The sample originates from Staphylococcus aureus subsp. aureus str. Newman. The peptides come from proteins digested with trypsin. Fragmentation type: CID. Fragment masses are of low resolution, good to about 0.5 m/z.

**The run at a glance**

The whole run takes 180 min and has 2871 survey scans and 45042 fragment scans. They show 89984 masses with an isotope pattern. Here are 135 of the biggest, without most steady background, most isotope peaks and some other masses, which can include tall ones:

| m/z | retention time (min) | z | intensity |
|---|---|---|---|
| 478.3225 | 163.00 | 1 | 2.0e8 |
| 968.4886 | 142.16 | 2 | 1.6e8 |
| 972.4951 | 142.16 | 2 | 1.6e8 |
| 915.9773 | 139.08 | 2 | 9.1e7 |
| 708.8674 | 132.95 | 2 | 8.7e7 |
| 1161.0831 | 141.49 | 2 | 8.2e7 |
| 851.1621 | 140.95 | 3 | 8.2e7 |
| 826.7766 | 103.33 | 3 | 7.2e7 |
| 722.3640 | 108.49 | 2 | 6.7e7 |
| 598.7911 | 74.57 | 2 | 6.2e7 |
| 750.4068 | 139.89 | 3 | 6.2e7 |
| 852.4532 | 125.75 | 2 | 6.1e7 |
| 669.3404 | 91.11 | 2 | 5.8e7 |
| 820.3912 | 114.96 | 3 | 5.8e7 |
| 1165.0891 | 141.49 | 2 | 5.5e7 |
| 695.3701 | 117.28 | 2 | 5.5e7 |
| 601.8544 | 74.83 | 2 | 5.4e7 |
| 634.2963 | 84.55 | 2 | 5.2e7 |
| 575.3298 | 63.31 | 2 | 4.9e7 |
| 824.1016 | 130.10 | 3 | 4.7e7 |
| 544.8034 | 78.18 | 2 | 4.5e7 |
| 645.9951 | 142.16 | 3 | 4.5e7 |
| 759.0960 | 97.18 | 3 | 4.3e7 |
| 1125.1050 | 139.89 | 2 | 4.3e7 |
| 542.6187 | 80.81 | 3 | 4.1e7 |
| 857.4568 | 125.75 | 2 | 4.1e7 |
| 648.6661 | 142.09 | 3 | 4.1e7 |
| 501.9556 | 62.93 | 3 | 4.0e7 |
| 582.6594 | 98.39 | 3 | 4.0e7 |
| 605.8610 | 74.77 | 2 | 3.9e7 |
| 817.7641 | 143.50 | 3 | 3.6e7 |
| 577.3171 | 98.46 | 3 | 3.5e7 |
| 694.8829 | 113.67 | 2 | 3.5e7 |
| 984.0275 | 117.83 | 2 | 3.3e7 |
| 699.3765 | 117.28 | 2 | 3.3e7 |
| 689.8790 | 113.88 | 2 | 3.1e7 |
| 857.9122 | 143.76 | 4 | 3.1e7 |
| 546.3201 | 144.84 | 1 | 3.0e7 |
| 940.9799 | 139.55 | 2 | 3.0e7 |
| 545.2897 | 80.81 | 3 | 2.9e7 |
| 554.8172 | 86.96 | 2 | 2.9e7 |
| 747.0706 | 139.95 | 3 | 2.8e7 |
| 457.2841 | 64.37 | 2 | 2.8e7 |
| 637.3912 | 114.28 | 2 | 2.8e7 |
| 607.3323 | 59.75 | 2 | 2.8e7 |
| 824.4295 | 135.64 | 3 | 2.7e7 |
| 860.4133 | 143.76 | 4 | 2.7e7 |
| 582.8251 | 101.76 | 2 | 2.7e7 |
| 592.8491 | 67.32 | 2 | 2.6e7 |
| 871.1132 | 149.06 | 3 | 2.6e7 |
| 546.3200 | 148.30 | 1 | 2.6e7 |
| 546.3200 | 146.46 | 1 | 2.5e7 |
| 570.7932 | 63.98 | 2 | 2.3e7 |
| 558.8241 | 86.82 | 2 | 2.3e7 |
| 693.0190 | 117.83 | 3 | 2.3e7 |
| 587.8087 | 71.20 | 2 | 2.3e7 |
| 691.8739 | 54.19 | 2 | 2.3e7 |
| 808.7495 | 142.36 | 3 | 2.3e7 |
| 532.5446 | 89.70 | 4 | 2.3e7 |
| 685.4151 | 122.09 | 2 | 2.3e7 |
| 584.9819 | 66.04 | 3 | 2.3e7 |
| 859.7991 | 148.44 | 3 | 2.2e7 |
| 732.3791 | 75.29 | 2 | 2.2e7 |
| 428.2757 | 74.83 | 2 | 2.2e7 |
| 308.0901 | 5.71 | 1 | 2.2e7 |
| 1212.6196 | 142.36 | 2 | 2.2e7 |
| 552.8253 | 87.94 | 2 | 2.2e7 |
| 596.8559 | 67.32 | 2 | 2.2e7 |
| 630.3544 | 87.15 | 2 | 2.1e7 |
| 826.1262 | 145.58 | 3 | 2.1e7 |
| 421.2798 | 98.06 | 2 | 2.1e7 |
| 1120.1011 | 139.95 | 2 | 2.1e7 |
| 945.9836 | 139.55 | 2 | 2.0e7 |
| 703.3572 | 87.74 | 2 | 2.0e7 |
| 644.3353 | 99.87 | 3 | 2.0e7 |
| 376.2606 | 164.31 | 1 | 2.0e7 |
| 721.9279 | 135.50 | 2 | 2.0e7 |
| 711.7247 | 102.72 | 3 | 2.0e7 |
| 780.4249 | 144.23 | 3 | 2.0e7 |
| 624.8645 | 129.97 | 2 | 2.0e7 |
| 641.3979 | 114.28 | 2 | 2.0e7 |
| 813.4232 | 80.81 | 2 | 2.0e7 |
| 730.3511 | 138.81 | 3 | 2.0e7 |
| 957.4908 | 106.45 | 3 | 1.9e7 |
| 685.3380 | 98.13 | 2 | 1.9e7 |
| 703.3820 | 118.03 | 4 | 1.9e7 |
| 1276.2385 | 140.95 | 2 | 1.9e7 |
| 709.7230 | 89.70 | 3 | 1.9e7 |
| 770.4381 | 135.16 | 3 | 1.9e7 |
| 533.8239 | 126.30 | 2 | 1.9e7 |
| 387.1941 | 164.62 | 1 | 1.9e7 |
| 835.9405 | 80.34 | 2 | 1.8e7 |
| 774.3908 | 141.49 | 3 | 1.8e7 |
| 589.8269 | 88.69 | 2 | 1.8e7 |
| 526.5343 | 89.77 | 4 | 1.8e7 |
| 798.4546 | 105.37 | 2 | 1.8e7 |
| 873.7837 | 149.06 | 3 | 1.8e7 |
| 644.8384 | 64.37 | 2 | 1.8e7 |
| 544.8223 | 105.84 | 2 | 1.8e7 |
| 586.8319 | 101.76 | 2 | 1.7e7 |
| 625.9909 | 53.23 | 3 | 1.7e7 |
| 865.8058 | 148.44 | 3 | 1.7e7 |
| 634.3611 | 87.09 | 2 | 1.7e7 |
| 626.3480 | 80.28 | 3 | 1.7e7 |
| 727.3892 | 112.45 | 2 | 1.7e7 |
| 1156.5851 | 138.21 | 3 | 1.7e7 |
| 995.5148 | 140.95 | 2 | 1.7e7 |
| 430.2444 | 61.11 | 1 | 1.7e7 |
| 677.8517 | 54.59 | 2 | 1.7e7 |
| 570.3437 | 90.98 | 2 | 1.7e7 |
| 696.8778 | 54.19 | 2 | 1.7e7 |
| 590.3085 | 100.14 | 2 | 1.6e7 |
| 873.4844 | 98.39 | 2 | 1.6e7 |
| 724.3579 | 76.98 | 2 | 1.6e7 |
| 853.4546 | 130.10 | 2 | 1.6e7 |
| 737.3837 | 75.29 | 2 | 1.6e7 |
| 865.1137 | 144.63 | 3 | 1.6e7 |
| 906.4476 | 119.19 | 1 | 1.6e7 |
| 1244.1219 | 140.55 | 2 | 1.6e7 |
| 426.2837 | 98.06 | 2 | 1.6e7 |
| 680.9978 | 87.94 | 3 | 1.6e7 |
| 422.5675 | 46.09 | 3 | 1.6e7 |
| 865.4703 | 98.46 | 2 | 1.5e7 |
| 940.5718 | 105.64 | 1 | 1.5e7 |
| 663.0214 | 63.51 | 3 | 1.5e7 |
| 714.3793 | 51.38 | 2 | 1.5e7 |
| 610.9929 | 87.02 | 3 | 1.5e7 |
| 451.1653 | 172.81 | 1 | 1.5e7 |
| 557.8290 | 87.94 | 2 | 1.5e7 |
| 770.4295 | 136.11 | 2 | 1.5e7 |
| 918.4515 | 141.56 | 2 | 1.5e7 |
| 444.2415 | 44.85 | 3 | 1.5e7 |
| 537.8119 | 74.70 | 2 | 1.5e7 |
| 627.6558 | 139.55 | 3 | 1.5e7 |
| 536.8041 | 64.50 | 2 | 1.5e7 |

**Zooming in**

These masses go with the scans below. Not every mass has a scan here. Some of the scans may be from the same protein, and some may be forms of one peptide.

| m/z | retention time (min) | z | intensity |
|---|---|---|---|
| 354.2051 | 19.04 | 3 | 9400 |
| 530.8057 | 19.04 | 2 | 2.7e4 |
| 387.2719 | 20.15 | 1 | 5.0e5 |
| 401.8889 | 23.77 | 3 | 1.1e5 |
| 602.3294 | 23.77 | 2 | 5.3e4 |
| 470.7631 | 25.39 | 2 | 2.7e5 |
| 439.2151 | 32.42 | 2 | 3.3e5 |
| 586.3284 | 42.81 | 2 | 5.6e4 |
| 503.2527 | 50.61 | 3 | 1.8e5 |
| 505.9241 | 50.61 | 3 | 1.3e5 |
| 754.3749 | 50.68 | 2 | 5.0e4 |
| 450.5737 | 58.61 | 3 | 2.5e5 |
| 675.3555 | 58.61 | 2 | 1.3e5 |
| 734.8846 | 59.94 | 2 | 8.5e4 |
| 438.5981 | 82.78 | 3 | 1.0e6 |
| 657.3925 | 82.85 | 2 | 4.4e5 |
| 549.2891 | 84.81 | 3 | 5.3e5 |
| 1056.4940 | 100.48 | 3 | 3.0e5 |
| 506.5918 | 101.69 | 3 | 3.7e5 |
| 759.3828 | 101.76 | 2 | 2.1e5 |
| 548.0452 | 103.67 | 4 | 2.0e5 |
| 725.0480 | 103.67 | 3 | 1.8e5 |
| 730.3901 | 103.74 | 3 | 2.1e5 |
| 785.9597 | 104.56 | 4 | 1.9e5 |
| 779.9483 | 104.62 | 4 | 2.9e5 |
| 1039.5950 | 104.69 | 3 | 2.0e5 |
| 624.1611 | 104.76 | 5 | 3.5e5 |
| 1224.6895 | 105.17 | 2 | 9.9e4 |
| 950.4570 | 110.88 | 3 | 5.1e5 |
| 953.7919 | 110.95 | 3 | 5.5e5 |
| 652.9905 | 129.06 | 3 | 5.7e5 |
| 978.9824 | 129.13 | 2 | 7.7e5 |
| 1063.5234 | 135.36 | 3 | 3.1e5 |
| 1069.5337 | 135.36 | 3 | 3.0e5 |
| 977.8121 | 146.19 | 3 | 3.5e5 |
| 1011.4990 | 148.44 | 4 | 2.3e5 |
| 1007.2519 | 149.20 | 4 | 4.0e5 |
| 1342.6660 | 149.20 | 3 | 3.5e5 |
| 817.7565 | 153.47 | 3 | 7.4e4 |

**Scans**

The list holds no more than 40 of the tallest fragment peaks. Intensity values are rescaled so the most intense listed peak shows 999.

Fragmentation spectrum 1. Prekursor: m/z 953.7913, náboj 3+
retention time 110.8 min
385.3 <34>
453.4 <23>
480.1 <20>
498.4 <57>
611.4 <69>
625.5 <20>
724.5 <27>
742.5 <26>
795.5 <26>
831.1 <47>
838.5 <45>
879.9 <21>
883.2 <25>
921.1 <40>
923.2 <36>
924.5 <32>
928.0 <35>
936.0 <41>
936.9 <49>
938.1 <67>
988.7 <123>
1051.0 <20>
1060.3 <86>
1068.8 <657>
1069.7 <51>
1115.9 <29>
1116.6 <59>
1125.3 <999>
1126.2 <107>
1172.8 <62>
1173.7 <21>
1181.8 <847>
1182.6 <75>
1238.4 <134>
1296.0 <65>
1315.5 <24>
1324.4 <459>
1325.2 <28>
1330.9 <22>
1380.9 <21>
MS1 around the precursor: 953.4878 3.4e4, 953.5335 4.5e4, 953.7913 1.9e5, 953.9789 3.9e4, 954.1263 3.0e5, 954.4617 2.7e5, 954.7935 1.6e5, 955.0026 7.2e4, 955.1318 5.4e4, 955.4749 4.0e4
Matched peaks:
mz,ion
742.5,y(6)
453.4,y(7)^2 +Y
795.5,y(13)^2
831.1,y(14)^2 +A
938.1,y(16)^2 +DV
988.7,y(17)^2 +T
1068.8,y(18)^2 +C[+57.0215]
1125.3,y(19)^2 +I
1181.8,y(20)^2 +I
1238.4,y(21)^2 +I
1296.0,y(22)^2 +D
1324.4,y(23)^2 +G
385.3,b(4)
498.4,b(5) +I
611.4,b(6) +I
1172.8,y(20)-H2O^2
Peptide call: VLGDIIIC[+57.0215]TDVAQEQANNYGHSFER[+10.0083]
Match probability: 99%

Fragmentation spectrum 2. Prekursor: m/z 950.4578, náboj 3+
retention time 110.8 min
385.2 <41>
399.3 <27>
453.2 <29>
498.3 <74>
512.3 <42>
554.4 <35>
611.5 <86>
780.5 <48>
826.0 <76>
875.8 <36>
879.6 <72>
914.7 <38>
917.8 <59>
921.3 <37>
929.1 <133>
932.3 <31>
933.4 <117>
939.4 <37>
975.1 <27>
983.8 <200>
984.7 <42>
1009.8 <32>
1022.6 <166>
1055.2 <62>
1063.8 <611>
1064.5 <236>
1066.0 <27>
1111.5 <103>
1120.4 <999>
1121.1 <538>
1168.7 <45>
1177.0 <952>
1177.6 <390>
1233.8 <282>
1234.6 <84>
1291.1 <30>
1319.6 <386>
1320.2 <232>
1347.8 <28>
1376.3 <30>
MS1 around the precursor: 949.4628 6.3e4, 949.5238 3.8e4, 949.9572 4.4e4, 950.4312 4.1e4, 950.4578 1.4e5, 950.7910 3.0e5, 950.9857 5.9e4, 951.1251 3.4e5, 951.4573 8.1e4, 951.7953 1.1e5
Against scan 1, the neutral mass is about 10.00 Da lighter. The peaks in common include that scan's b(4), b(5) and b(6). Shifted by that mass, divided by the ion's charge: that scan's y(14)^2 to 826.0, y(17)^2 to 983.8, y(18)^2 to 1063.8, y(19)^2 to 1120.4, y(20)^2 to 1177.0.
Matched peaks:
mz,ion
826.0,y(14)^2
983.8,y(17)^2 +TDV
1063.8,y(18)^2 +C[+57.0215]
1120.4,y(19)^2 +I
1177.0,y(20)^2 +I
1319.6,y(23)^2 +GDI
385.2,b(4)
498.3,b(5) +I
611.5,b(6) +I
Peptide call: VLGDIIIC[+57.0215]TDVAQEQANNYGHSFER
Match probability: 90%

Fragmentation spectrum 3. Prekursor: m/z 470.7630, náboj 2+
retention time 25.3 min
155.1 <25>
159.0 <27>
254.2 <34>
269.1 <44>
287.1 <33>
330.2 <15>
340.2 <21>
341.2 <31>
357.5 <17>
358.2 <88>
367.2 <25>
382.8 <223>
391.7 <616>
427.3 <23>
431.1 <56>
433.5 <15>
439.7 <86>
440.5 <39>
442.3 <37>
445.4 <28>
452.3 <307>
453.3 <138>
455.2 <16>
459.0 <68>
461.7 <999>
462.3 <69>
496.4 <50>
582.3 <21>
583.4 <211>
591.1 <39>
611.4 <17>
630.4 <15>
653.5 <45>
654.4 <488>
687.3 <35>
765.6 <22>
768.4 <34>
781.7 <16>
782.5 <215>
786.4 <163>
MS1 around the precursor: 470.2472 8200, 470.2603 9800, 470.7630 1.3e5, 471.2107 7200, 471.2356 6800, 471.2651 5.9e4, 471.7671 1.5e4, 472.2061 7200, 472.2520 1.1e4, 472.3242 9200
Matched peaks:
mz,ion
155.1,y(1) +K[+8.0142]
254.2,y(2) +V
367.2,y(3) +I
496.4,y(4) +E
583.4,y(5) +S
654.4,y(6) +A
782.5,y(7) +Q
391.7,y(7)^2
442.3,y(8)^2 +T
159.0,b(2) +GT
287.1,b(3) +Q
358.2,b(4) +A
687.3,b(7) +SEI
786.4,b(8) +V
382.8,y(7)-H2O^2
269.1,b(3)-H2O
340.2,b(4)-H2O
341.2,b(4)-NH3
427.3,b(5)-H2O
768.4,b(8)-H2O
461.7,prec-H2O^2
Peptide call: GTQASEIVK[+8.0142]
Match probability: 99%

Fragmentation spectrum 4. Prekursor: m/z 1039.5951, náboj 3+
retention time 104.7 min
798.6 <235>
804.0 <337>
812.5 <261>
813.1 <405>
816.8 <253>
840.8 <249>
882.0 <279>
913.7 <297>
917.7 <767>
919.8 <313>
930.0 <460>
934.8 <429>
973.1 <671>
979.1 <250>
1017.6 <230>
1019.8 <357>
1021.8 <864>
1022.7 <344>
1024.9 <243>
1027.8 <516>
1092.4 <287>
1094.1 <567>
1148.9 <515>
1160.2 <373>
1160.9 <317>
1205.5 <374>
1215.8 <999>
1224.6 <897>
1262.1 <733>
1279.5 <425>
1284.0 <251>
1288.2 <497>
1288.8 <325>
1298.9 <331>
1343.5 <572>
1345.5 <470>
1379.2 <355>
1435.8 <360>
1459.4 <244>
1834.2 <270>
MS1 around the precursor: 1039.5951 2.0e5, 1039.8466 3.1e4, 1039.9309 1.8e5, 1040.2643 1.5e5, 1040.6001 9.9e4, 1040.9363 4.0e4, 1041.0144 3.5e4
Matched peaks:
mz,ion
934.8,y(8)
1298.9,y(11) +HQV
812.5,y(14)^2 +PVE
1834.2,y(16) +PL
917.7,y(16)^2
1160.2,y(20)^2
1224.6,y(21)^2 +Q
816.8,y(21)^3
1288.2,y(22)^2 +K
930.0,y(24)^3 +VL
973.1,y(25)^3 +E
798.6,b(7)
1092.4,b(19)^2
1148.9,b(20)^2 +L
1205.5,b(21)^2 +I
1262.1,b(22)^2 +I
1343.5,b(23)^2 +Y
1379.2,b(24)^2 +A
919.8,b(24)^3
1435.8,b(25)^2 +L
913.7,b(8) or b(24)-H2O^3
Peptide call: TVEVLKQDQNKPLPVEHQVLIIYALTK
Match probability: 99%

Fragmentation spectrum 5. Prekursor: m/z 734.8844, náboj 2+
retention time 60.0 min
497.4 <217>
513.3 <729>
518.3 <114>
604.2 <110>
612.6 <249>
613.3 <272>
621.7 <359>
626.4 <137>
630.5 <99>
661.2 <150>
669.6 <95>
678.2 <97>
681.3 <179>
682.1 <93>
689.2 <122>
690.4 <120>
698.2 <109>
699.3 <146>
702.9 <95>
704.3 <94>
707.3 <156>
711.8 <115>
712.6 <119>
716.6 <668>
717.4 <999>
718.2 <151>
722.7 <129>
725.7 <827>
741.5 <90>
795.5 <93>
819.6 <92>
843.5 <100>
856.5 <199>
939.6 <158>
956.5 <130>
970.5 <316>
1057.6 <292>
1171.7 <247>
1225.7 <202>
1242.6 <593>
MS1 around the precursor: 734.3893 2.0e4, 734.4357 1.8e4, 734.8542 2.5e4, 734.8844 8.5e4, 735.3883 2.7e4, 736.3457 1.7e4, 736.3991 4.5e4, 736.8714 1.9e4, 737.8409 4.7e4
Matched peaks:
mz,ion
513.3,y(4)
626.4,y(5) +I
741.5,y(6) +D
856.5,y(7) +D
970.5,y(8) +N
1057.6,y(9) +S
1171.7,y(10) +N
1242.6,y(11) +A
621.7,y(11)^2
613.3,b(6)
843.5,b(8) +DD
956.5,b(9) +I
1225.7,y(11)-NH3
939.6,b(9)-NH3
725.7,prec-H2O^2
Peptide call: IIANSNDDISLQR[+10.0083]
Match probability: 99%

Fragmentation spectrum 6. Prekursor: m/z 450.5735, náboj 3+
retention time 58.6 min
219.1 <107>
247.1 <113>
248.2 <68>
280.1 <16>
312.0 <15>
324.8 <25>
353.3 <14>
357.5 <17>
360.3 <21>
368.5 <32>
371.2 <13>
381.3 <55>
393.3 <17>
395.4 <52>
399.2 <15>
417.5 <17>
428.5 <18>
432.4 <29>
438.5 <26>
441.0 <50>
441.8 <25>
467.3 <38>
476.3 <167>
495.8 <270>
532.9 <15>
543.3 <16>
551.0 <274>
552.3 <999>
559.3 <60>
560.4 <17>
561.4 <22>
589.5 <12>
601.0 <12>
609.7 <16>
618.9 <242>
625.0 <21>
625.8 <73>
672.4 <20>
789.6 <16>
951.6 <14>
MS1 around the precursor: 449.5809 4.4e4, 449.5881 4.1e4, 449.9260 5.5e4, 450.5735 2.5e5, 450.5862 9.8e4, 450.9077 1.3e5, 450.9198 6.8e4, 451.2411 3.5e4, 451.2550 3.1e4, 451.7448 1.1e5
Matched peaks:
mz,ion
495.8,y(9)^2
552.3,y(10)^2 +I
625.8,y(11)^2 +F
247.1,b(2) +VF
360.3,b(3) +I
672.4,b(7)-H2O
219.1,a(2)
Peptide call: VFIGGTDIEKDR
Match probability: 90%

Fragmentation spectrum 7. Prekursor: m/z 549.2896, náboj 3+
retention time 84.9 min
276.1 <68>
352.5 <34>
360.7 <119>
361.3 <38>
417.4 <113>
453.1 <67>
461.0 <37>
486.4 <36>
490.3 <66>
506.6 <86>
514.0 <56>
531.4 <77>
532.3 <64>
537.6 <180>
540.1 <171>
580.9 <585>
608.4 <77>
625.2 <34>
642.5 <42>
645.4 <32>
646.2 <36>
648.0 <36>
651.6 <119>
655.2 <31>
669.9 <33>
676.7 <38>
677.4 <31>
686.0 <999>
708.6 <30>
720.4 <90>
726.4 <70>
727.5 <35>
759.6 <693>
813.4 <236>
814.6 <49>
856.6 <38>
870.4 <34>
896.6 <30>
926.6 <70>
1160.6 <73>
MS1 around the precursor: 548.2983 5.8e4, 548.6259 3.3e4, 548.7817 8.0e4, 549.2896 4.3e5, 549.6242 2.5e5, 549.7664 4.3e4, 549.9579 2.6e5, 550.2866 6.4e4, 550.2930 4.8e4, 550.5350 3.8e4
Matched peaks:
mz,ion
453.1,y(3) +MFR
625.2,y(5) +GD
726.4,y(6) +T
813.4,y(7) +S
926.6,y(8) +I
1160.6,y(10) +PH
580.9,y(10)^2
686.0,y(12)^2 +PI
759.6,y(13)^2 +F
506.6,y(13)^3
276.1,b(2) +KF
486.4,b(4) +PI
720.4,b(6) +PH
360.7,b(6)^2
417.4,b(7)^2 +I
461.0,b(8)^2 +S
540.1,b(10)^2 +TG
727.5,y(6) M+1
814.6,y(7) M+1
Peptide call: KFPIPHISTGDMFR
Match probability: 99%

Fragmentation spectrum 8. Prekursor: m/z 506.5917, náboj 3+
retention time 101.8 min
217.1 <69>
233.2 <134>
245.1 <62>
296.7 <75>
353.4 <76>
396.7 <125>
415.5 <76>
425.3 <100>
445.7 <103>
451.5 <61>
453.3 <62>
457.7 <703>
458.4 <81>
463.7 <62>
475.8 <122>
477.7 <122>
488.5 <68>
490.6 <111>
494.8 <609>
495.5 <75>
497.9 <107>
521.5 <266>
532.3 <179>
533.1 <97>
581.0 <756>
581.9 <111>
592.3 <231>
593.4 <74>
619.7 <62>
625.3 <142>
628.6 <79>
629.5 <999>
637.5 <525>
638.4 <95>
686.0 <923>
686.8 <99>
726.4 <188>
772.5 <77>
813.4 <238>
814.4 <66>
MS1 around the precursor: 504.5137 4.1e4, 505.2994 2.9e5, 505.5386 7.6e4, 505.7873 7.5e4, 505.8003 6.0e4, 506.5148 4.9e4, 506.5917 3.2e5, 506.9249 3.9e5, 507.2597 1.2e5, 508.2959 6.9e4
Relative to scan 7, the neutral mass is about 128.09 Da lighter. Recurring here: scan 7's y(3), y(5), y(6), y(7), y(10)^2 and y(12)^2. Moved by the same mass, divided by the ion's charge: scan 7's b(6) to 592.3 (b(5) here), b(6)^2 to 296.7 (b(5)^2 here), b(7)^2 to 353.4 (b(6)^2 here), b(8)^2 to 396.7 (b(7)^2 here), b(10)^2 to 475.8 (b(9)^2 here).
Matched peaks:
mz,ion
453.3,y(3) +MFR
625.3,y(5) +GD
726.4,y(6) +T
813.4,y(7) +S
463.7,y(8)^2 +I
532.3,y(9)^2 +H
581.0,y(10)^2 +P
637.5,y(11)^2 +I
425.3,y(11)^3
686.0,y(12)^2 +P
457.7,y(12)^3
245.1,b(2) +FP
592.3,b(5) +IPH
296.7,b(5)^2
353.4,b(6)^2 +I
396.7,b(7)^2 +S
475.8,b(9)^2 +TG
217.1,a(2)
593.4,b(5) M+1
814.4,y(7) M+1
Peptide call: FPIPHISTGDMFR
Match probability: 99%

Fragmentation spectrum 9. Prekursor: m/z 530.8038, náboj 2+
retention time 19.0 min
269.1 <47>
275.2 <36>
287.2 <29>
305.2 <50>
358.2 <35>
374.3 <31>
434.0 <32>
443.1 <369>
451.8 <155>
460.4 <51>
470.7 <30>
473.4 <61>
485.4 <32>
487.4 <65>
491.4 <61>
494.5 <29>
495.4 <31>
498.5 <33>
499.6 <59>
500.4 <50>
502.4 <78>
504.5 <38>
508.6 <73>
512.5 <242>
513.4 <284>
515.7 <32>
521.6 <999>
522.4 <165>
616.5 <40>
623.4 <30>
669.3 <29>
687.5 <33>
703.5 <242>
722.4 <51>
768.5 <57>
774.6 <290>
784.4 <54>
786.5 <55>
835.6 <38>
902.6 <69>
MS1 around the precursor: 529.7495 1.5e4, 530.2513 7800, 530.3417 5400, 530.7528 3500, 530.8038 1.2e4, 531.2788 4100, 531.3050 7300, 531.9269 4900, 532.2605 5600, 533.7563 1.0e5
Relative to scan 3, this peptide measures about 120.08 Da heavier. Recurring here: that scan's b(3), b(4), b(7) and b(8). Moved by the same mass: scan 3's y(1) to 275.2 (y(2) here), y(2) to 374.3 (y(3) here), y(3) to 487.4 (y(4) here), y(4) to 616.5 (y(5) here), y(5) to 703.5 (y(6) here).
Matched peaks:
mz,ion
275.2,y(2) +KK
374.3,y(3) +V
487.4,y(4) +I
616.5,y(5) +E
703.5,y(6) +S
774.6,y(7) +A
902.6,y(8) +Q
451.8,y(8)^2
502.4,y(9)^2 +T
287.2,b(3) +GTQ
358.2,b(4) +A
687.5,b(7) +SEI
786.5,b(8) +V
443.1,y(8)-H2O^2
269.1,b(3)-H2O
669.3,b(7)-H2O
768.5,b(8)-H2O
521.6,prec-H2O^2
Peptide call: GTQASEIVKK
Match probability: 99%

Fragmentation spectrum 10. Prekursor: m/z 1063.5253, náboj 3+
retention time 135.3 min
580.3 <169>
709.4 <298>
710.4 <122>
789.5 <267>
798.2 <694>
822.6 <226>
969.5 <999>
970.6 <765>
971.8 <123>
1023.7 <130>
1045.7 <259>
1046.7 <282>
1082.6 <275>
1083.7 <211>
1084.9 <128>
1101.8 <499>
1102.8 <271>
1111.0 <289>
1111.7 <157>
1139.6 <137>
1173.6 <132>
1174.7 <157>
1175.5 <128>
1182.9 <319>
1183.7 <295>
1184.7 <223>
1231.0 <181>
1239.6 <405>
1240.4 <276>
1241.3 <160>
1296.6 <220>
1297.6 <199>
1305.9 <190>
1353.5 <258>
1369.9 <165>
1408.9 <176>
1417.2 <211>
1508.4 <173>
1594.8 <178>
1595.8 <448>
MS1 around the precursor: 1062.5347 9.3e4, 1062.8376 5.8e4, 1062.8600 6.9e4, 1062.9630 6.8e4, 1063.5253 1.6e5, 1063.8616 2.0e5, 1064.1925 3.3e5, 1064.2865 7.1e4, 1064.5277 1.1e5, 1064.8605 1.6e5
Matched peaks:
mz,ion
580.3,y(4)
709.4,y(5) +E
822.6,y(6) +L
969.5,y(7) +F
1082.6,y(8) +I
1183.7,y(9) +T
1182.9,y(19)^2
1111.0,b(20)^2
1173.6,y(19)-H2O^2
1101.8,b(20)-H2O^2
798.2,y(13)^2 or b(14)^2
1417.2,b(25)-H2O^2 or y(23)^2
1594.8,y(13) or b(14)
710.4,y(5) M+1
970.6,y(7) M+1
1083.7,y(8) M+1
1184.7,y(9) M+1
Peptide call: GADIQNILSFEKDYPEANTIFLEQNYR
Match probability: 90%

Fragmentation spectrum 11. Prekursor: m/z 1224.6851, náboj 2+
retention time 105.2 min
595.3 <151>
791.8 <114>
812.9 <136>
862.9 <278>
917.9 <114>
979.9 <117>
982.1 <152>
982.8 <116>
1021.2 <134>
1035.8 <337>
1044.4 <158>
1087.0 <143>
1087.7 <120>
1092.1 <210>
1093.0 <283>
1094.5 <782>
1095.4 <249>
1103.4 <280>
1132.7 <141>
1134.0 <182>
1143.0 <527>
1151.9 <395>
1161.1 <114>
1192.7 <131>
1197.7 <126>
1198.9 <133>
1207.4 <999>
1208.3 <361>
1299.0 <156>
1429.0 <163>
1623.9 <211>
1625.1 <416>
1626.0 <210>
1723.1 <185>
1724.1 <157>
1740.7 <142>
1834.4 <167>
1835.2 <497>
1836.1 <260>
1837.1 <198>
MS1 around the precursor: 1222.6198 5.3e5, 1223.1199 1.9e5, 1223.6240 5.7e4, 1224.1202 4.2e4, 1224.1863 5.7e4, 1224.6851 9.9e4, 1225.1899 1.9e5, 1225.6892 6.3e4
Matched peaks:
mz,ion
595.3,y(5)
1429.0,y(12)
1625.1,y(14) +PV
1835.2,y(16) +PL
982.1,y(17)^2 +K
1103.4,y(19)^2 +QN
1161.1,y(20)^2 +D
1094.5,y(19)-H2O^2
1132.7,b(10)-NH3
1723.1,b(15)-H2O
1035.8,b(18)-H2O^2
1143.0,b(20)-H2O^2
1151.9,b(20)^2 or y(20)-H2O^2
1626.0,y(14) M+1
Peptide call: QDQNKPLPVEHQ[+0.9840]VLIIYALTK
Match probability: 50%
Close rivals: QDQN[+0.9840]KPLPVEHQVLIIYALTK (confidence 10%); something unlisted (confidence 40%)
The peaks do not settle the modification site.

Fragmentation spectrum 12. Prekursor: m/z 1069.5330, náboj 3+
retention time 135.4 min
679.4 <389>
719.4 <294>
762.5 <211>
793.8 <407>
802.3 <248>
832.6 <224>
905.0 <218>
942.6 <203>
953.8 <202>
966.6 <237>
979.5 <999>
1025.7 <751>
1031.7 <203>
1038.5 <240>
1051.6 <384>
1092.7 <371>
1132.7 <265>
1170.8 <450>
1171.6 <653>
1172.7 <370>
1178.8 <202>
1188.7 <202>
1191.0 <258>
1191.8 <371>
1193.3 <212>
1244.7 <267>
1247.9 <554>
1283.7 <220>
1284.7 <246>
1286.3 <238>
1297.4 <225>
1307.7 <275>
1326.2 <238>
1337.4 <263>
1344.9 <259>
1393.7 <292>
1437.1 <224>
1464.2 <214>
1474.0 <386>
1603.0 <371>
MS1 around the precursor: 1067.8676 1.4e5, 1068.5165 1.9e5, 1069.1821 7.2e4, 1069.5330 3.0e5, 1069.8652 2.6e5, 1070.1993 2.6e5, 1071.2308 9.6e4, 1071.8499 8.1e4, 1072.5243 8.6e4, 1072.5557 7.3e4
Matched peaks:
mz,ion
719.4,y(5)
832.6,y(6) +L
979.5,y(7) +F
1092.7,y(8) +I
1307.7,y(10) +NT
1191.8,y(19)^2
1188.7,b(11)
802.3,b(14)^2 +K[+8.0142]DY
1244.7,b(22)^2
1171.6,b(11)-NH3
1172.7,b(11)-NH3 M+1
Peptide call: GADIQNILSFEK[+8.0142]DYPEANTIFLEQNYR[+10.0083]
Match probability: 90%

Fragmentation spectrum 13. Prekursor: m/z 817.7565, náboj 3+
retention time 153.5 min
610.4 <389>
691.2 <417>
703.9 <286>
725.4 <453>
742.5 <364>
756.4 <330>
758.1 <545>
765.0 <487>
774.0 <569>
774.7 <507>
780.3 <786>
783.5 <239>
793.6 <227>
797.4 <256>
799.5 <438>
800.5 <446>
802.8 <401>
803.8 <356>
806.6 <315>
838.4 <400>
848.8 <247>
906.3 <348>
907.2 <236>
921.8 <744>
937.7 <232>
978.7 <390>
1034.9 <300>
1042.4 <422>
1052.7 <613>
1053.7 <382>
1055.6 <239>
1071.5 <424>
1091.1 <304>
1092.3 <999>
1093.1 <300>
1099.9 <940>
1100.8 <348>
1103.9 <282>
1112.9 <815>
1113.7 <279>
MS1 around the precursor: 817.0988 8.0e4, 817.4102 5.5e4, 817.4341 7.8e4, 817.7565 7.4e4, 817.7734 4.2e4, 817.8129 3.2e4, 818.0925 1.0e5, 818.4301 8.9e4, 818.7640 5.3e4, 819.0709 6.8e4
Matched peaks:
mz,ion
610.4,y(5)
725.4,y(6) +D
838.4,y(7) +I
937.7,y(8) +V
1052.7,y(9) +D
691.2,y(12)^2 +VTK
848.8,y(15)^2 +ISD
906.3,y(16)^2 +D
1042.4,y(19)^2 +GSK
756.4,b(7)
1071.5,b(10) +ISD
758.1,b(14)^2
921.8,b(17)^2 +VID
1034.9,b(19)^2 +IL
1092.3,b(20)^2 +D
1053.7,y(9) M+1
Peptide call: [+26.0157]-NIDGSKDISDVTKDVIDILDHL
Match probability: 75%
Close rivals: something unlisted (confidence 25%)

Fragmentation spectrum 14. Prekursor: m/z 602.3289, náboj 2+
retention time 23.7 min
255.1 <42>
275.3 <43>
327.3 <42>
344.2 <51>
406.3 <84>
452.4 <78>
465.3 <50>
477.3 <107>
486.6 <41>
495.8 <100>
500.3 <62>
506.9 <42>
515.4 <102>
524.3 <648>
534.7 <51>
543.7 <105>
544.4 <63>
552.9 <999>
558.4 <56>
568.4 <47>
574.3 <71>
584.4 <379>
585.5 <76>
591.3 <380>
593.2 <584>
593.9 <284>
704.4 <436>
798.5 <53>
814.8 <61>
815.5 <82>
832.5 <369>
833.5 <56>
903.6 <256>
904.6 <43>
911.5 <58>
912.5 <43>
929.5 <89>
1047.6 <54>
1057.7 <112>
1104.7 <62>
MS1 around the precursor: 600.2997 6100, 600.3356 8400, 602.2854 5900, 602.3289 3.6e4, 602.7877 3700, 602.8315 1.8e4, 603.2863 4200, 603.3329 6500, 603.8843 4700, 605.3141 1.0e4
Matched peaks:
mz,ion
275.3,y(2) +KK
406.3,y(3) +M
477.3,y(4) +A
591.3,y(5) +N
704.4,y(6) +I
832.5,y(7) +Q
903.6,y(8) +A
452.4,y(8)^2
495.8,y(9)^2 +S
1047.6,y(10) +G
524.3,y(10)^2
1104.7,y(11) +G
552.9,y(11)^2
500.3,b(6)
798.5,b(9) +INA
929.5,b(10) +M
1057.7,b(11) +K
574.3,y(5)-NH3
815.5,y(7)-NH3
515.4,y(10)-H2O^2
911.5,b(10)-H2O
344.2,a(5)
593.2,prec-H2O^2
833.5,y(7) M+1
904.6,y(8) M+1
Peptide call: VGGSAQINAMKK
Match probability: 99%

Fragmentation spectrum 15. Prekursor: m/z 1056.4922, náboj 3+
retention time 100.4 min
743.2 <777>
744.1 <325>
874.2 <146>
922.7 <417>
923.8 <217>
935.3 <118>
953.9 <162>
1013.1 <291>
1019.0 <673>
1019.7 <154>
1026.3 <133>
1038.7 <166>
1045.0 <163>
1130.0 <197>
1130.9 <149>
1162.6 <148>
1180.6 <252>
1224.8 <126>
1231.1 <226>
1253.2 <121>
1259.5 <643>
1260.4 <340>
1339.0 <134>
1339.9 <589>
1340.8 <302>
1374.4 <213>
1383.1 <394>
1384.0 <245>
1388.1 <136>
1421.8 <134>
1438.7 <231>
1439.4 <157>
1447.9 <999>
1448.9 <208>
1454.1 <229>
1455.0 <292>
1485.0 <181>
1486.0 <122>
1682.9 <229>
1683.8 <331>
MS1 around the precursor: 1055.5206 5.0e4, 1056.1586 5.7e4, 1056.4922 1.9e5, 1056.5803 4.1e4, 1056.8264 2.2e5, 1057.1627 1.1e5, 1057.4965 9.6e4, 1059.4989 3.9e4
Matched peaks:
mz,ion
1162.6,y(11)
1485.0,y(14) +PPK
743.2,y(14)^2
874.2,y(16)^2 +FN[+0.9840]
1130.0,y(20)^2
1180.6,y(21)^2 +T
1231.1,y(22)^2 +T
1259.5,y(23)^2 +G
1339.9,y(24)^2 +C[+57.0215]
1383.1,y(25)^2 +S
922.7,y(25)^3
1447.9,y(26)^2 +E
1019.0,y(27)^3 +C[+57.0215]
1421.8,b(12)
1683.8,b(14) +FN[+0.9840]
1454.1,b(25)^2
1438.7,y(26)-H2O^2
1486.0,y(14) M+1
Peptide call: IC[+57.0215]ESC[+57.0215]GTTYHLVFN[+0.9840]PPKVEGIC[+57.0215]DIDGGK
Match probability: 50%
Close rivals: something unlisted (confidence 50%)

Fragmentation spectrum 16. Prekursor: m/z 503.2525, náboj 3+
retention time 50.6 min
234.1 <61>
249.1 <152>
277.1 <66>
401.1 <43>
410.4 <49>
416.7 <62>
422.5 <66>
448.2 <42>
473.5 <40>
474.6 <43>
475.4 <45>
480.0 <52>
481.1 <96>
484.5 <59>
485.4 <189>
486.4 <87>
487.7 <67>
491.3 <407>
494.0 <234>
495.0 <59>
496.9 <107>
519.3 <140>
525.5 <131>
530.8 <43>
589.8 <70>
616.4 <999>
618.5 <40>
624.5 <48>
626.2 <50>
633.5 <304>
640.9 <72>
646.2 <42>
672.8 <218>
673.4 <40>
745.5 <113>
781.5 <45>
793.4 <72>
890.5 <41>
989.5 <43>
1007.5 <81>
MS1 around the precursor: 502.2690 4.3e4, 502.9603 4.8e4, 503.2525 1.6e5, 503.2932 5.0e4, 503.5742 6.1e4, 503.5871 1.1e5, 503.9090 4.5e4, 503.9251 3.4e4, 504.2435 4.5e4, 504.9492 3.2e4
Matched peaks:
mz,ion
234.1,y(2) +SK
448.2,y(4) +VD
519.3,y(5) +A
618.5,y(6) +V
781.5,y(7) +Y
1007.5,y(9) +PE
616.4,y(11)^2 +SH
277.1,b(2) +YL
890.5,b(7)
989.5,b(8) +V
530.8,b(9)^2 +A
249.1,a(2)
672.8,y(12)^2 or b(12)-H2O^2
Peptide call: YLSHPEYVAVDSK
Match probability: 99%

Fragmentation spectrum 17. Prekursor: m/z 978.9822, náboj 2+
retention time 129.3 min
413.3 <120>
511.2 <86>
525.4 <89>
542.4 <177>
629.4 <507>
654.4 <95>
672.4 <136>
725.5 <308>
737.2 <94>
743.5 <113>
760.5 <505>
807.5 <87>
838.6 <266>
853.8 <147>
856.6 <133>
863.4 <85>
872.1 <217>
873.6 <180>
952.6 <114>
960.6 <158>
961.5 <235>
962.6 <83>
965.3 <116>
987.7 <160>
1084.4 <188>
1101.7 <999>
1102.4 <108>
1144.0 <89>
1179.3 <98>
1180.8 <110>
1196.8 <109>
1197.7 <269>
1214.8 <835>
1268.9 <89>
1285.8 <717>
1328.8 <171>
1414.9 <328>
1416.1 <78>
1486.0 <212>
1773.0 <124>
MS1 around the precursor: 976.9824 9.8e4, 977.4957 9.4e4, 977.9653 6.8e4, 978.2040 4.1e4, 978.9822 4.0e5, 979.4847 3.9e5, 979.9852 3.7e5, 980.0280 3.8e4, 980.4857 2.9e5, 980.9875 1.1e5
Matched peaks:
mz,ion
413.3,y(3) +LDR[+10.0083]
542.4,y(4) +E
629.4,y(5) +S
760.5,y(6) +M
873.6,y(7) +I
987.7,y(8) +N
1101.7,y(9) +N
1214.8,y(10) +L
1285.8,y(11) +A
1414.9,y(12) +E
1486.0,y(13) +A
807.5,y(14)^2 +Q
872.1,y(15)^2 +E
672.4,b(6)
743.5,b(7) +A
856.6,b(8) +L
1197.7,b(11) +NNI
1328.8,b(12) +M
1773.0,b(16)
1196.8,y(10)-H2O
654.4,b(6)-H2O
725.5,b(7)-H2O
838.6,b(8)-H2O
952.6,b(9)-H2O
1180.8,b(11)-NH3
525.4,b(5)-H2O or y(4)-NH3
Peptide call: TIEQAEALNNIMSELDR[+10.0083]
Match probability: 99%

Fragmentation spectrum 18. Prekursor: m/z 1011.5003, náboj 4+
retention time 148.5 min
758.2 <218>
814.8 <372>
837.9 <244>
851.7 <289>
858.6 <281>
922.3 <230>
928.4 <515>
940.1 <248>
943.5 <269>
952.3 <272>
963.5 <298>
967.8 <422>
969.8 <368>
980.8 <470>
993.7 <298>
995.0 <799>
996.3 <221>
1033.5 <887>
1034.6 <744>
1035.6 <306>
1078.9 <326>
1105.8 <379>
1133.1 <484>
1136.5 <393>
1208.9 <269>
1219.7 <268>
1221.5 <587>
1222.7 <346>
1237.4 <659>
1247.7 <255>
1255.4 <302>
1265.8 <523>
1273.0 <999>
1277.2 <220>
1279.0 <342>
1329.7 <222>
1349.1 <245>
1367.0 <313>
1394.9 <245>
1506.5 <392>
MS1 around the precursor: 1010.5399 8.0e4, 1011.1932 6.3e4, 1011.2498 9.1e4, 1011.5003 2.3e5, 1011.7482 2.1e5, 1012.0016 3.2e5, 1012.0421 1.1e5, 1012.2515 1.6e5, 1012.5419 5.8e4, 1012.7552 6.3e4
Matched peaks: none
Peptide call: unassigned

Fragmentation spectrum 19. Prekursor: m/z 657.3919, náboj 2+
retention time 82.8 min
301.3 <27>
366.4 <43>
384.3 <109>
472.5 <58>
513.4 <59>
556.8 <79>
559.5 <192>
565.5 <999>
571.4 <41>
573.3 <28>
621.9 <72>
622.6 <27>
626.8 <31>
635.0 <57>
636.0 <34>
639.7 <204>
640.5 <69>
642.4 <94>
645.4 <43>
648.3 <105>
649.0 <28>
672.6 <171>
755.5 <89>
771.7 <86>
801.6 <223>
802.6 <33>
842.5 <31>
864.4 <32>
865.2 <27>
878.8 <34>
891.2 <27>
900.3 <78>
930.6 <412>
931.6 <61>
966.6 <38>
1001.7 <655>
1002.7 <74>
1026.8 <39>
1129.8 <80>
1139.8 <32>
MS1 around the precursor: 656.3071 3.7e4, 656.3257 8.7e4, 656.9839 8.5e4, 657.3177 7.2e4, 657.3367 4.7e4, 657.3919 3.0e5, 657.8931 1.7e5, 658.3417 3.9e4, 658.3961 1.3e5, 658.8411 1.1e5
Matched peaks:
mz,ion
472.5,y(4)
559.5,y(5) +S
672.6,y(6) +I
801.6,y(7) +E
930.6,y(8) +E
1001.7,y(9) +A
1129.8,y(10) +K
565.5,y(10)^2
384.3,b(4)
513.4,b(5) +E
642.4,b(6) +E
755.5,b(7) +I
842.5,b(8) +S
1026.8,b(10) +AL
1139.8,b(11) +L
366.4,b(4)-H2O
648.3,prec-H2O^2
802.6,y(7) M+1
931.6,y(8) M+1
1002.7,y(9) M+1
Peptide call: AIKAEEISALLR
Match probability: 99%

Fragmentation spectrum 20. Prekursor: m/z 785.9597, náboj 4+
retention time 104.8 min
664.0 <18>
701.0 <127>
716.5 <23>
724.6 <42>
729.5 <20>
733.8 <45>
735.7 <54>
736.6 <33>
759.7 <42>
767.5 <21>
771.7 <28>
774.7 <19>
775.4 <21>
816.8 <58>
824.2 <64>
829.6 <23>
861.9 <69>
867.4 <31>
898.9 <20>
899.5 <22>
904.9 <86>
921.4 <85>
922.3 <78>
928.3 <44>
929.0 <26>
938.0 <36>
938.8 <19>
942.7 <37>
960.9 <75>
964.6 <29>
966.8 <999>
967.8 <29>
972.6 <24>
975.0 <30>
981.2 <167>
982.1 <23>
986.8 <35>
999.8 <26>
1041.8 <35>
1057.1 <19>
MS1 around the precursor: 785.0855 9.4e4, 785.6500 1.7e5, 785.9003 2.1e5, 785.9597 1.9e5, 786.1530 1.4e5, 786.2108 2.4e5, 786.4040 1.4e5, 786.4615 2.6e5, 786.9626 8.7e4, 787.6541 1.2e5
Matched peaks:
mz,ion
716.5,y(6)
829.6,y(7) +I
942.7,y(8) +L
701.0,b(18)^3
921.4,b(8) or y(16)^2
Peptide call: TVEVLK[+8.0142]QDQNK[+8.0142]PLPVEHQVLIIYALTK[+8.0142]
Match probability: 75%
Close rivals: something unlisted (confidence 25%)

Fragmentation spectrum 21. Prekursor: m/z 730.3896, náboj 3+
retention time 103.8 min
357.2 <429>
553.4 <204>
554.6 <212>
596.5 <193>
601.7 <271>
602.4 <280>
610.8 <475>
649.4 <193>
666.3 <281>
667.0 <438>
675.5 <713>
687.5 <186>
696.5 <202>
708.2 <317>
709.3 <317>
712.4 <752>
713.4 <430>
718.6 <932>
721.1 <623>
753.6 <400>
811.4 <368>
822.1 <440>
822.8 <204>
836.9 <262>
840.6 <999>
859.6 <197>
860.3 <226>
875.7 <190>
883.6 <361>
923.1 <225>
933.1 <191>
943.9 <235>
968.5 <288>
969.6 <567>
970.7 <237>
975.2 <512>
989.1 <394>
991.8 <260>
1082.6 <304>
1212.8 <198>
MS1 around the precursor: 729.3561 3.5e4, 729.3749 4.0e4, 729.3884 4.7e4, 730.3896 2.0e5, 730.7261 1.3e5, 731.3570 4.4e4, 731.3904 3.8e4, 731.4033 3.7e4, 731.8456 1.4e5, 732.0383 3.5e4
Matched peaks:
mz,ion
553.4,y(5)
753.6,y(7) +SL
840.6,y(8) +S
969.6,y(9) +E
1082.6,y(10) +L
923.1,y(16)^2
991.8,y(17)^2 +H
554.6,b(9)^2
610.8,b(10)^2 +L
675.5,b(11)^2 +E
875.7,b(15)^2
933.1,b(16)^2 +D
968.5,b(17)^2 +A
649.4,y(6)-NH3
666.3,y(6) or b(11)-H2O^2
718.6,b(6) or b(12)^2
970.7,y(9) M+1
Peptide call: AK[+8.0142]HPFEQFNLESSLIDAVK[+8.0142]
Match probability: 99%

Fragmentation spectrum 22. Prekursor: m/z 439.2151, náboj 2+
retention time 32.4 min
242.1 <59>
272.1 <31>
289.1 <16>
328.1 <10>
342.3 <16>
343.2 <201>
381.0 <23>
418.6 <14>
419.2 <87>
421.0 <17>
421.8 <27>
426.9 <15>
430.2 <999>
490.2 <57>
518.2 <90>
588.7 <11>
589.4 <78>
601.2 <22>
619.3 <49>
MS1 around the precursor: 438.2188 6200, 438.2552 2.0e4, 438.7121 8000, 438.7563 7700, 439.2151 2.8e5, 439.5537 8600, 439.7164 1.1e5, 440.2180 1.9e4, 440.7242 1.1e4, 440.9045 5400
Matched peaks: none
Peptide call: unidentified

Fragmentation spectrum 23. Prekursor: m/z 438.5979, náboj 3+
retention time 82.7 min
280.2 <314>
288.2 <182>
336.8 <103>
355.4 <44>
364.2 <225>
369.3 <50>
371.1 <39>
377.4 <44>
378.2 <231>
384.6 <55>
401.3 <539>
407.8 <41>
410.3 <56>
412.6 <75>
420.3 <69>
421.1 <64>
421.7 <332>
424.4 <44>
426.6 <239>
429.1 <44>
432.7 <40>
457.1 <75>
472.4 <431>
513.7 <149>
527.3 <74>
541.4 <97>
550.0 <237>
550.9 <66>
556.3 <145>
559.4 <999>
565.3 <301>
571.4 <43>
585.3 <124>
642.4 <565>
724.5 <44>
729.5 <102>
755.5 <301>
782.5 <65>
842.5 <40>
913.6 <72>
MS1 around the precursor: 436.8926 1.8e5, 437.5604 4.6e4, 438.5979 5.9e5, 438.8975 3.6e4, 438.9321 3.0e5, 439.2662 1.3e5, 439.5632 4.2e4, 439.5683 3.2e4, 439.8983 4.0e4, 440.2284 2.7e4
The same neutral mass as scan 19, at another charge and at about the same time. Shared peaks include that scan's b(6), b(7), b(8), y(4), y(5) and y(10)^2.
Matched peaks:
mz,ion
288.2,y(2) +LR
401.3,y(3) +L
472.4,y(4) +A
559.4,y(5) +S
280.2,y(5)^2
336.8,y(6)^2 +I
565.3,y(10)^2
642.4,b(6)
755.5,b(7) +I
378.2,b(7)^2
842.5,b(8) +S
421.7,b(8)^2
913.6,b(9) +A
513.7,b(10)^2 +L
541.4,y(5)-H2O
556.3,y(10)-H2O^2
369.3,b(7)-H2O^2
Peptide call: AIKAEEISALLR
Match probability: 99%

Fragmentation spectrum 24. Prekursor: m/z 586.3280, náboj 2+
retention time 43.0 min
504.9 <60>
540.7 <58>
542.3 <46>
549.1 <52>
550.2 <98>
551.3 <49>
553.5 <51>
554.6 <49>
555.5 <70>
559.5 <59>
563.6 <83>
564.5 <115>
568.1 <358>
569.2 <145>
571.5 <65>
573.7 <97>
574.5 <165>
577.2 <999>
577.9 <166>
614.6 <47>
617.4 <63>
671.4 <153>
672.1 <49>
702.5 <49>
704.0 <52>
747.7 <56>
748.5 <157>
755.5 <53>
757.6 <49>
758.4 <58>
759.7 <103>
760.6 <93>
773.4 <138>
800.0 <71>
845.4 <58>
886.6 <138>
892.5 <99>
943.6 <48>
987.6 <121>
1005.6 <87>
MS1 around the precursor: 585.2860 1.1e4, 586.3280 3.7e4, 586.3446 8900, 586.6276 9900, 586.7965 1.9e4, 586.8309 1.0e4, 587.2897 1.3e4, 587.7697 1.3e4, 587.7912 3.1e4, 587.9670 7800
Matched peaks:
mz,ion
892.5,y(7)
1005.6,y(8) +I
702.5,b(5)
773.4,b(6) +A
886.6,b(7) +I
987.6,b(8) +T
755.5,b(6)-H2O
577.2,prec-H2O^2
Peptide call: R[+10.0083]IC[+57.0215]YVAITR[+10.0083]
Match probability: 99%

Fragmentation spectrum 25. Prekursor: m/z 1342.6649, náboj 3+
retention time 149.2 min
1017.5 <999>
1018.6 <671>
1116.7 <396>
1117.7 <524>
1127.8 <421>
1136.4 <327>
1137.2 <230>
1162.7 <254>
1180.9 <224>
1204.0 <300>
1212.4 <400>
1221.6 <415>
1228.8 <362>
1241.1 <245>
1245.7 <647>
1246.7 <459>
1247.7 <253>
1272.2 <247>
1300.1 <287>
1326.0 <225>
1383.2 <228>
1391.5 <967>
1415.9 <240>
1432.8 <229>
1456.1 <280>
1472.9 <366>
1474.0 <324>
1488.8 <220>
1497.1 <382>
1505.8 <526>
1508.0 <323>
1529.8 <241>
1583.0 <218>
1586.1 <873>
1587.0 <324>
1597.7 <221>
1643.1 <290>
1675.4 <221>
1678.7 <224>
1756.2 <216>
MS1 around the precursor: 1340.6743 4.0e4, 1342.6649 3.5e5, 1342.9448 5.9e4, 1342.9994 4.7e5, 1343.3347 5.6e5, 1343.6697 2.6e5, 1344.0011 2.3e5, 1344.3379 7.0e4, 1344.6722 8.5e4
Matched peaks:
mz,ion
1017.5,y(8)
1116.7,y(9) +V
1245.7,y(10) +E
1472.9,y(12) +NI
1756.2,y(15) +AVI
1127.8,y(19)^2
1136.4,b(20)^2
1221.6,b(22)^2 +AV
1391.5,b(25)^2 +INI
1456.1,b(26)^2 +E
1212.4,b(22)-H2O^2
1326.0,b(24)-H2O^2
1586.1,y(27)^2 or y(13)
1018.6,y(8) M+1
1246.7,y(10) M+1
1474.0,y(12) M+1
Peptide call: TIEQAEALNNIMSELDRNIDAVINIEVPEEELMNR
Match probability: 90%

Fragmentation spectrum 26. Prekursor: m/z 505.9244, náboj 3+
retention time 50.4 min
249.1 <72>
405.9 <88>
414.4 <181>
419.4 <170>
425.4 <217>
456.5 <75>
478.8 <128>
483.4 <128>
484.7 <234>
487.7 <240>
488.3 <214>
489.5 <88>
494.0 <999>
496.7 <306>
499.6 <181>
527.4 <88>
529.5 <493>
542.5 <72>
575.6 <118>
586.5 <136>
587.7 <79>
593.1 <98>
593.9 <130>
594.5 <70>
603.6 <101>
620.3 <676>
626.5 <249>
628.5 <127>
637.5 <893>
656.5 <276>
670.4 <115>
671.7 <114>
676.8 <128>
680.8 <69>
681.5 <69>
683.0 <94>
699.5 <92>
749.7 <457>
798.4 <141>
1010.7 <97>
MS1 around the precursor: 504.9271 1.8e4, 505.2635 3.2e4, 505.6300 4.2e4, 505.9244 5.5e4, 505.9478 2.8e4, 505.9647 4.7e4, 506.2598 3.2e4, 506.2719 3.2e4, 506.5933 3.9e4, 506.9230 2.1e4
Relative to scan 16, the neutral mass is about 8.02 Da heavier. Shifted by that mass, divided by the ion's charge: scan 16's y(4) to 456.5, y(5) to 527.4, y(6) to 626.5, y(11)^2 to 620.3.
Matched peaks:
mz,ion
456.5,y(4)
527.4,y(5) +A
626.5,y(6) +V
620.3,y(11)^2
676.8,y(12)^2 +L
637.5,b(11)^2
681.5,b(12)^2 +S
483.4,b(4)-H2O
249.1,a(2)
Peptide call: YLSHPEYVAVDSK[+8.0142]
Match probability: 99%

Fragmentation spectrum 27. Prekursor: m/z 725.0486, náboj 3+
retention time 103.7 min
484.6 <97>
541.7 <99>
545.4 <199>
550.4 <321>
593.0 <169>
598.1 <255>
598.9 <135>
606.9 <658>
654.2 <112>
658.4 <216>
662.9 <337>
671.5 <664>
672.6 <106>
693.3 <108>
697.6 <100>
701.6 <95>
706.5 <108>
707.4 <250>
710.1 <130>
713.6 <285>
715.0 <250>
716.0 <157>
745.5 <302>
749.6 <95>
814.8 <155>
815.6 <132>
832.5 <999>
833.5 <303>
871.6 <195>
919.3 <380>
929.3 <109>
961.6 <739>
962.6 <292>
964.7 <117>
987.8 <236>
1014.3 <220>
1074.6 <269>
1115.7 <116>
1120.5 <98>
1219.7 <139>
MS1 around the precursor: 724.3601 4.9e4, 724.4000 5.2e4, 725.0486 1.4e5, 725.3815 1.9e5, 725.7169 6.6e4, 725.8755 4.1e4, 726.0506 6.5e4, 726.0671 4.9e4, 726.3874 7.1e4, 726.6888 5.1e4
Matched peaks:
mz,ion
545.4,y(5)
658.4,y(6) +L
745.5,y(7) +S
832.5,y(8) +S
961.6,y(9) +E
1074.6,y(10) +L
919.3,y(16)^2
987.8,y(17)^2 +H
701.6,y(18)^3 +K
550.4,b(9)^2
606.9,b(10)^2 +L
671.5,b(11)^2 +E
715.0,b(12)^2 +S
814.8,b(14)^2 +SL
871.6,b(15)^2 +I
929.3,b(16)^2 +D
964.7,b(17)^2 +A
1014.3,b(18)^2 +V
749.6,b(13)-H2O^2
833.5,y(8) M+1
962.6,y(9) M+1
Peptide call: AKHPFEQFNLESSLIDAVK
Match probability: 99%

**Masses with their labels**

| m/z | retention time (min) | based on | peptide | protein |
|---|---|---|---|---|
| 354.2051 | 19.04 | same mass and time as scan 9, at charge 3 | GTQASEIVKK | adk |
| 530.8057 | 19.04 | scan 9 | GTQASEIVKK | adk |
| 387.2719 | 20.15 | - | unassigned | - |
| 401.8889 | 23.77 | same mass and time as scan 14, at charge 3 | VGGSAQINAMKK | atpA |
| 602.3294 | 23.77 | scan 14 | VGGSAQINAMKK | atpA |
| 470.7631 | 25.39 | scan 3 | GTQASEIVK[+8.0142] | adk |
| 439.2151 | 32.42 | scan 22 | unassigned | - |
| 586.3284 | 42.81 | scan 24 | R[+10.0083]IC[+57.0215]YVAITR[+10.0083] | pcrA |
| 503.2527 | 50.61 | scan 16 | YLSHPEYVAVDSK | cshB |
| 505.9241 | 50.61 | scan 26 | YLSHPEYVAVDSK[+8.0142] | cshB |
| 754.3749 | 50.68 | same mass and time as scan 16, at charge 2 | YLSHPEYVAVDSK | cshB |
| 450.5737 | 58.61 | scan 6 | VFIGGTDIEKDR | cshB |
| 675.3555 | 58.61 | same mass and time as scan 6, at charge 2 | VFIGGTDIEKDR | cshB |
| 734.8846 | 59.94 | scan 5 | IIANSNDDISLQR[+10.0083] | pcrA |
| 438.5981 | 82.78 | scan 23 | AIKAEEISALLR | atpA |
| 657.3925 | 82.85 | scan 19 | AIKAEEISALLR | atpA |
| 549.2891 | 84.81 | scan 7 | KFPIPHISTGDMFR | adk |
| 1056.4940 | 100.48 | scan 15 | IC[+57.0215]ESC[+57.0215]GTTYHLVFN[+0.9840]PPKVEGIC[+57.0215]DIDGGK (uncertain) | adk, if the peptide is right |
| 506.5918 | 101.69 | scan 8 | FPIPHISTGDMFR | adk |
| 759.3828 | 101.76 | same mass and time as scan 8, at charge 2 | FPIPHISTGDMFR | adk |
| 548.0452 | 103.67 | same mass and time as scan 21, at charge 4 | AK[+8.0142]HPFEQFNLESSLIDAVK[+8.0142] | cshB |
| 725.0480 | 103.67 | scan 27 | AKHPFEQFNLESSLIDAVK | cshB |
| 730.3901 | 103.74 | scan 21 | AK[+8.0142]HPFEQFNLESSLIDAVK[+8.0142] | cshB |
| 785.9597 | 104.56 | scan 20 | TVEVLK[+8.0142]QDQNK[+8.0142]PLPVEHQVLIIYALTK[+8.0142] (uncertain) | atpA, if the peptide is right |
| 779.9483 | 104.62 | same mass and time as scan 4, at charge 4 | TVEVLKQDQNKPLPVEHQVLIIYALTK | atpA |
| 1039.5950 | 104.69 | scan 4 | TVEVLKQDQNKPLPVEHQVLIIYALTK | atpA |
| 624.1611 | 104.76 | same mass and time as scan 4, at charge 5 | TVEVLKQDQNKPLPVEHQVLIIYALTK | atpA |
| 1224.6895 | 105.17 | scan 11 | QDQNKPLPVEHQ[+0.9840]VLIIYALTK (uncertain) | atpA, if the peptide is right |
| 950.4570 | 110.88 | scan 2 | VLGDIIIC[+57.0215]TDVAQEQANNYGHSFER | ybeY |
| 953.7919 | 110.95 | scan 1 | VLGDIIIC[+57.0215]TDVAQEQANNYGHSFER[+10.0083] | ybeY |
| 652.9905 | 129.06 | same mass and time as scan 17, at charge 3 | TIEQAEALNNIMSELDR[+10.0083] | adk |
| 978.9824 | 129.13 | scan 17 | TIEQAEALNNIMSELDR[+10.0083] | adk |
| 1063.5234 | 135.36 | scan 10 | GADIQNILSFEKDYPEANTIFLEQNYR | pcrA |
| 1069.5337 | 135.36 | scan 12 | GADIQNILSFEK[+8.0142]DYPEANTIFLEQNYR[+10.0083] | pcrA |
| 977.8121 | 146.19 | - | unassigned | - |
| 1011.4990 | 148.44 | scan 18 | unassigned | - |
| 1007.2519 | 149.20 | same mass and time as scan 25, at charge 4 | TIEQAEALNNIMSELDRNIDAVINIEVPEEELMNR | adk |
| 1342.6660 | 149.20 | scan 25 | TIEQAEALNNIMSELDRNIDAVINIEVPEEELMNR | adk |
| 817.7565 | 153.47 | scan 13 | [+26.0157]-NIDGSKDISDVTKDVIDILDHL (uncertain) | adk, if the peptide is right |

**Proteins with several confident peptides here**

- Scans 3, 7, 8, 9, 17 and 25: 6 peptides of Adenylate kinase (adk, P65201). These scans cover residues 14-36 and 89-123 of its 215 residues. Scans 13 and 15 may belong here too.
- Scans 4, 14, 19 and 23: 3 peptides of ATP synthase subunit alpha (atpA, A6QIU9). These scans cover residues 2-13, 366-377 and 416-442 of its 502 residues. Scans 11 and 20 may belong here too.
- Scans 5, 10, 12 and 24: 3 peptides of ATP-dependent DNA helicase PcrA (pcrA, P64318). These scans cover residues 257-283, 396-408 and 595-603 of its 730 residues.
- Scans 6, 16, 21, 26 and 27: 3 peptides of DEAD-box ATP-dependent RNA helicase CshB (cshB, A0A0H3KGR0). These scans cover residues 2-20, 106-117 and 199-211 of its 448 residues.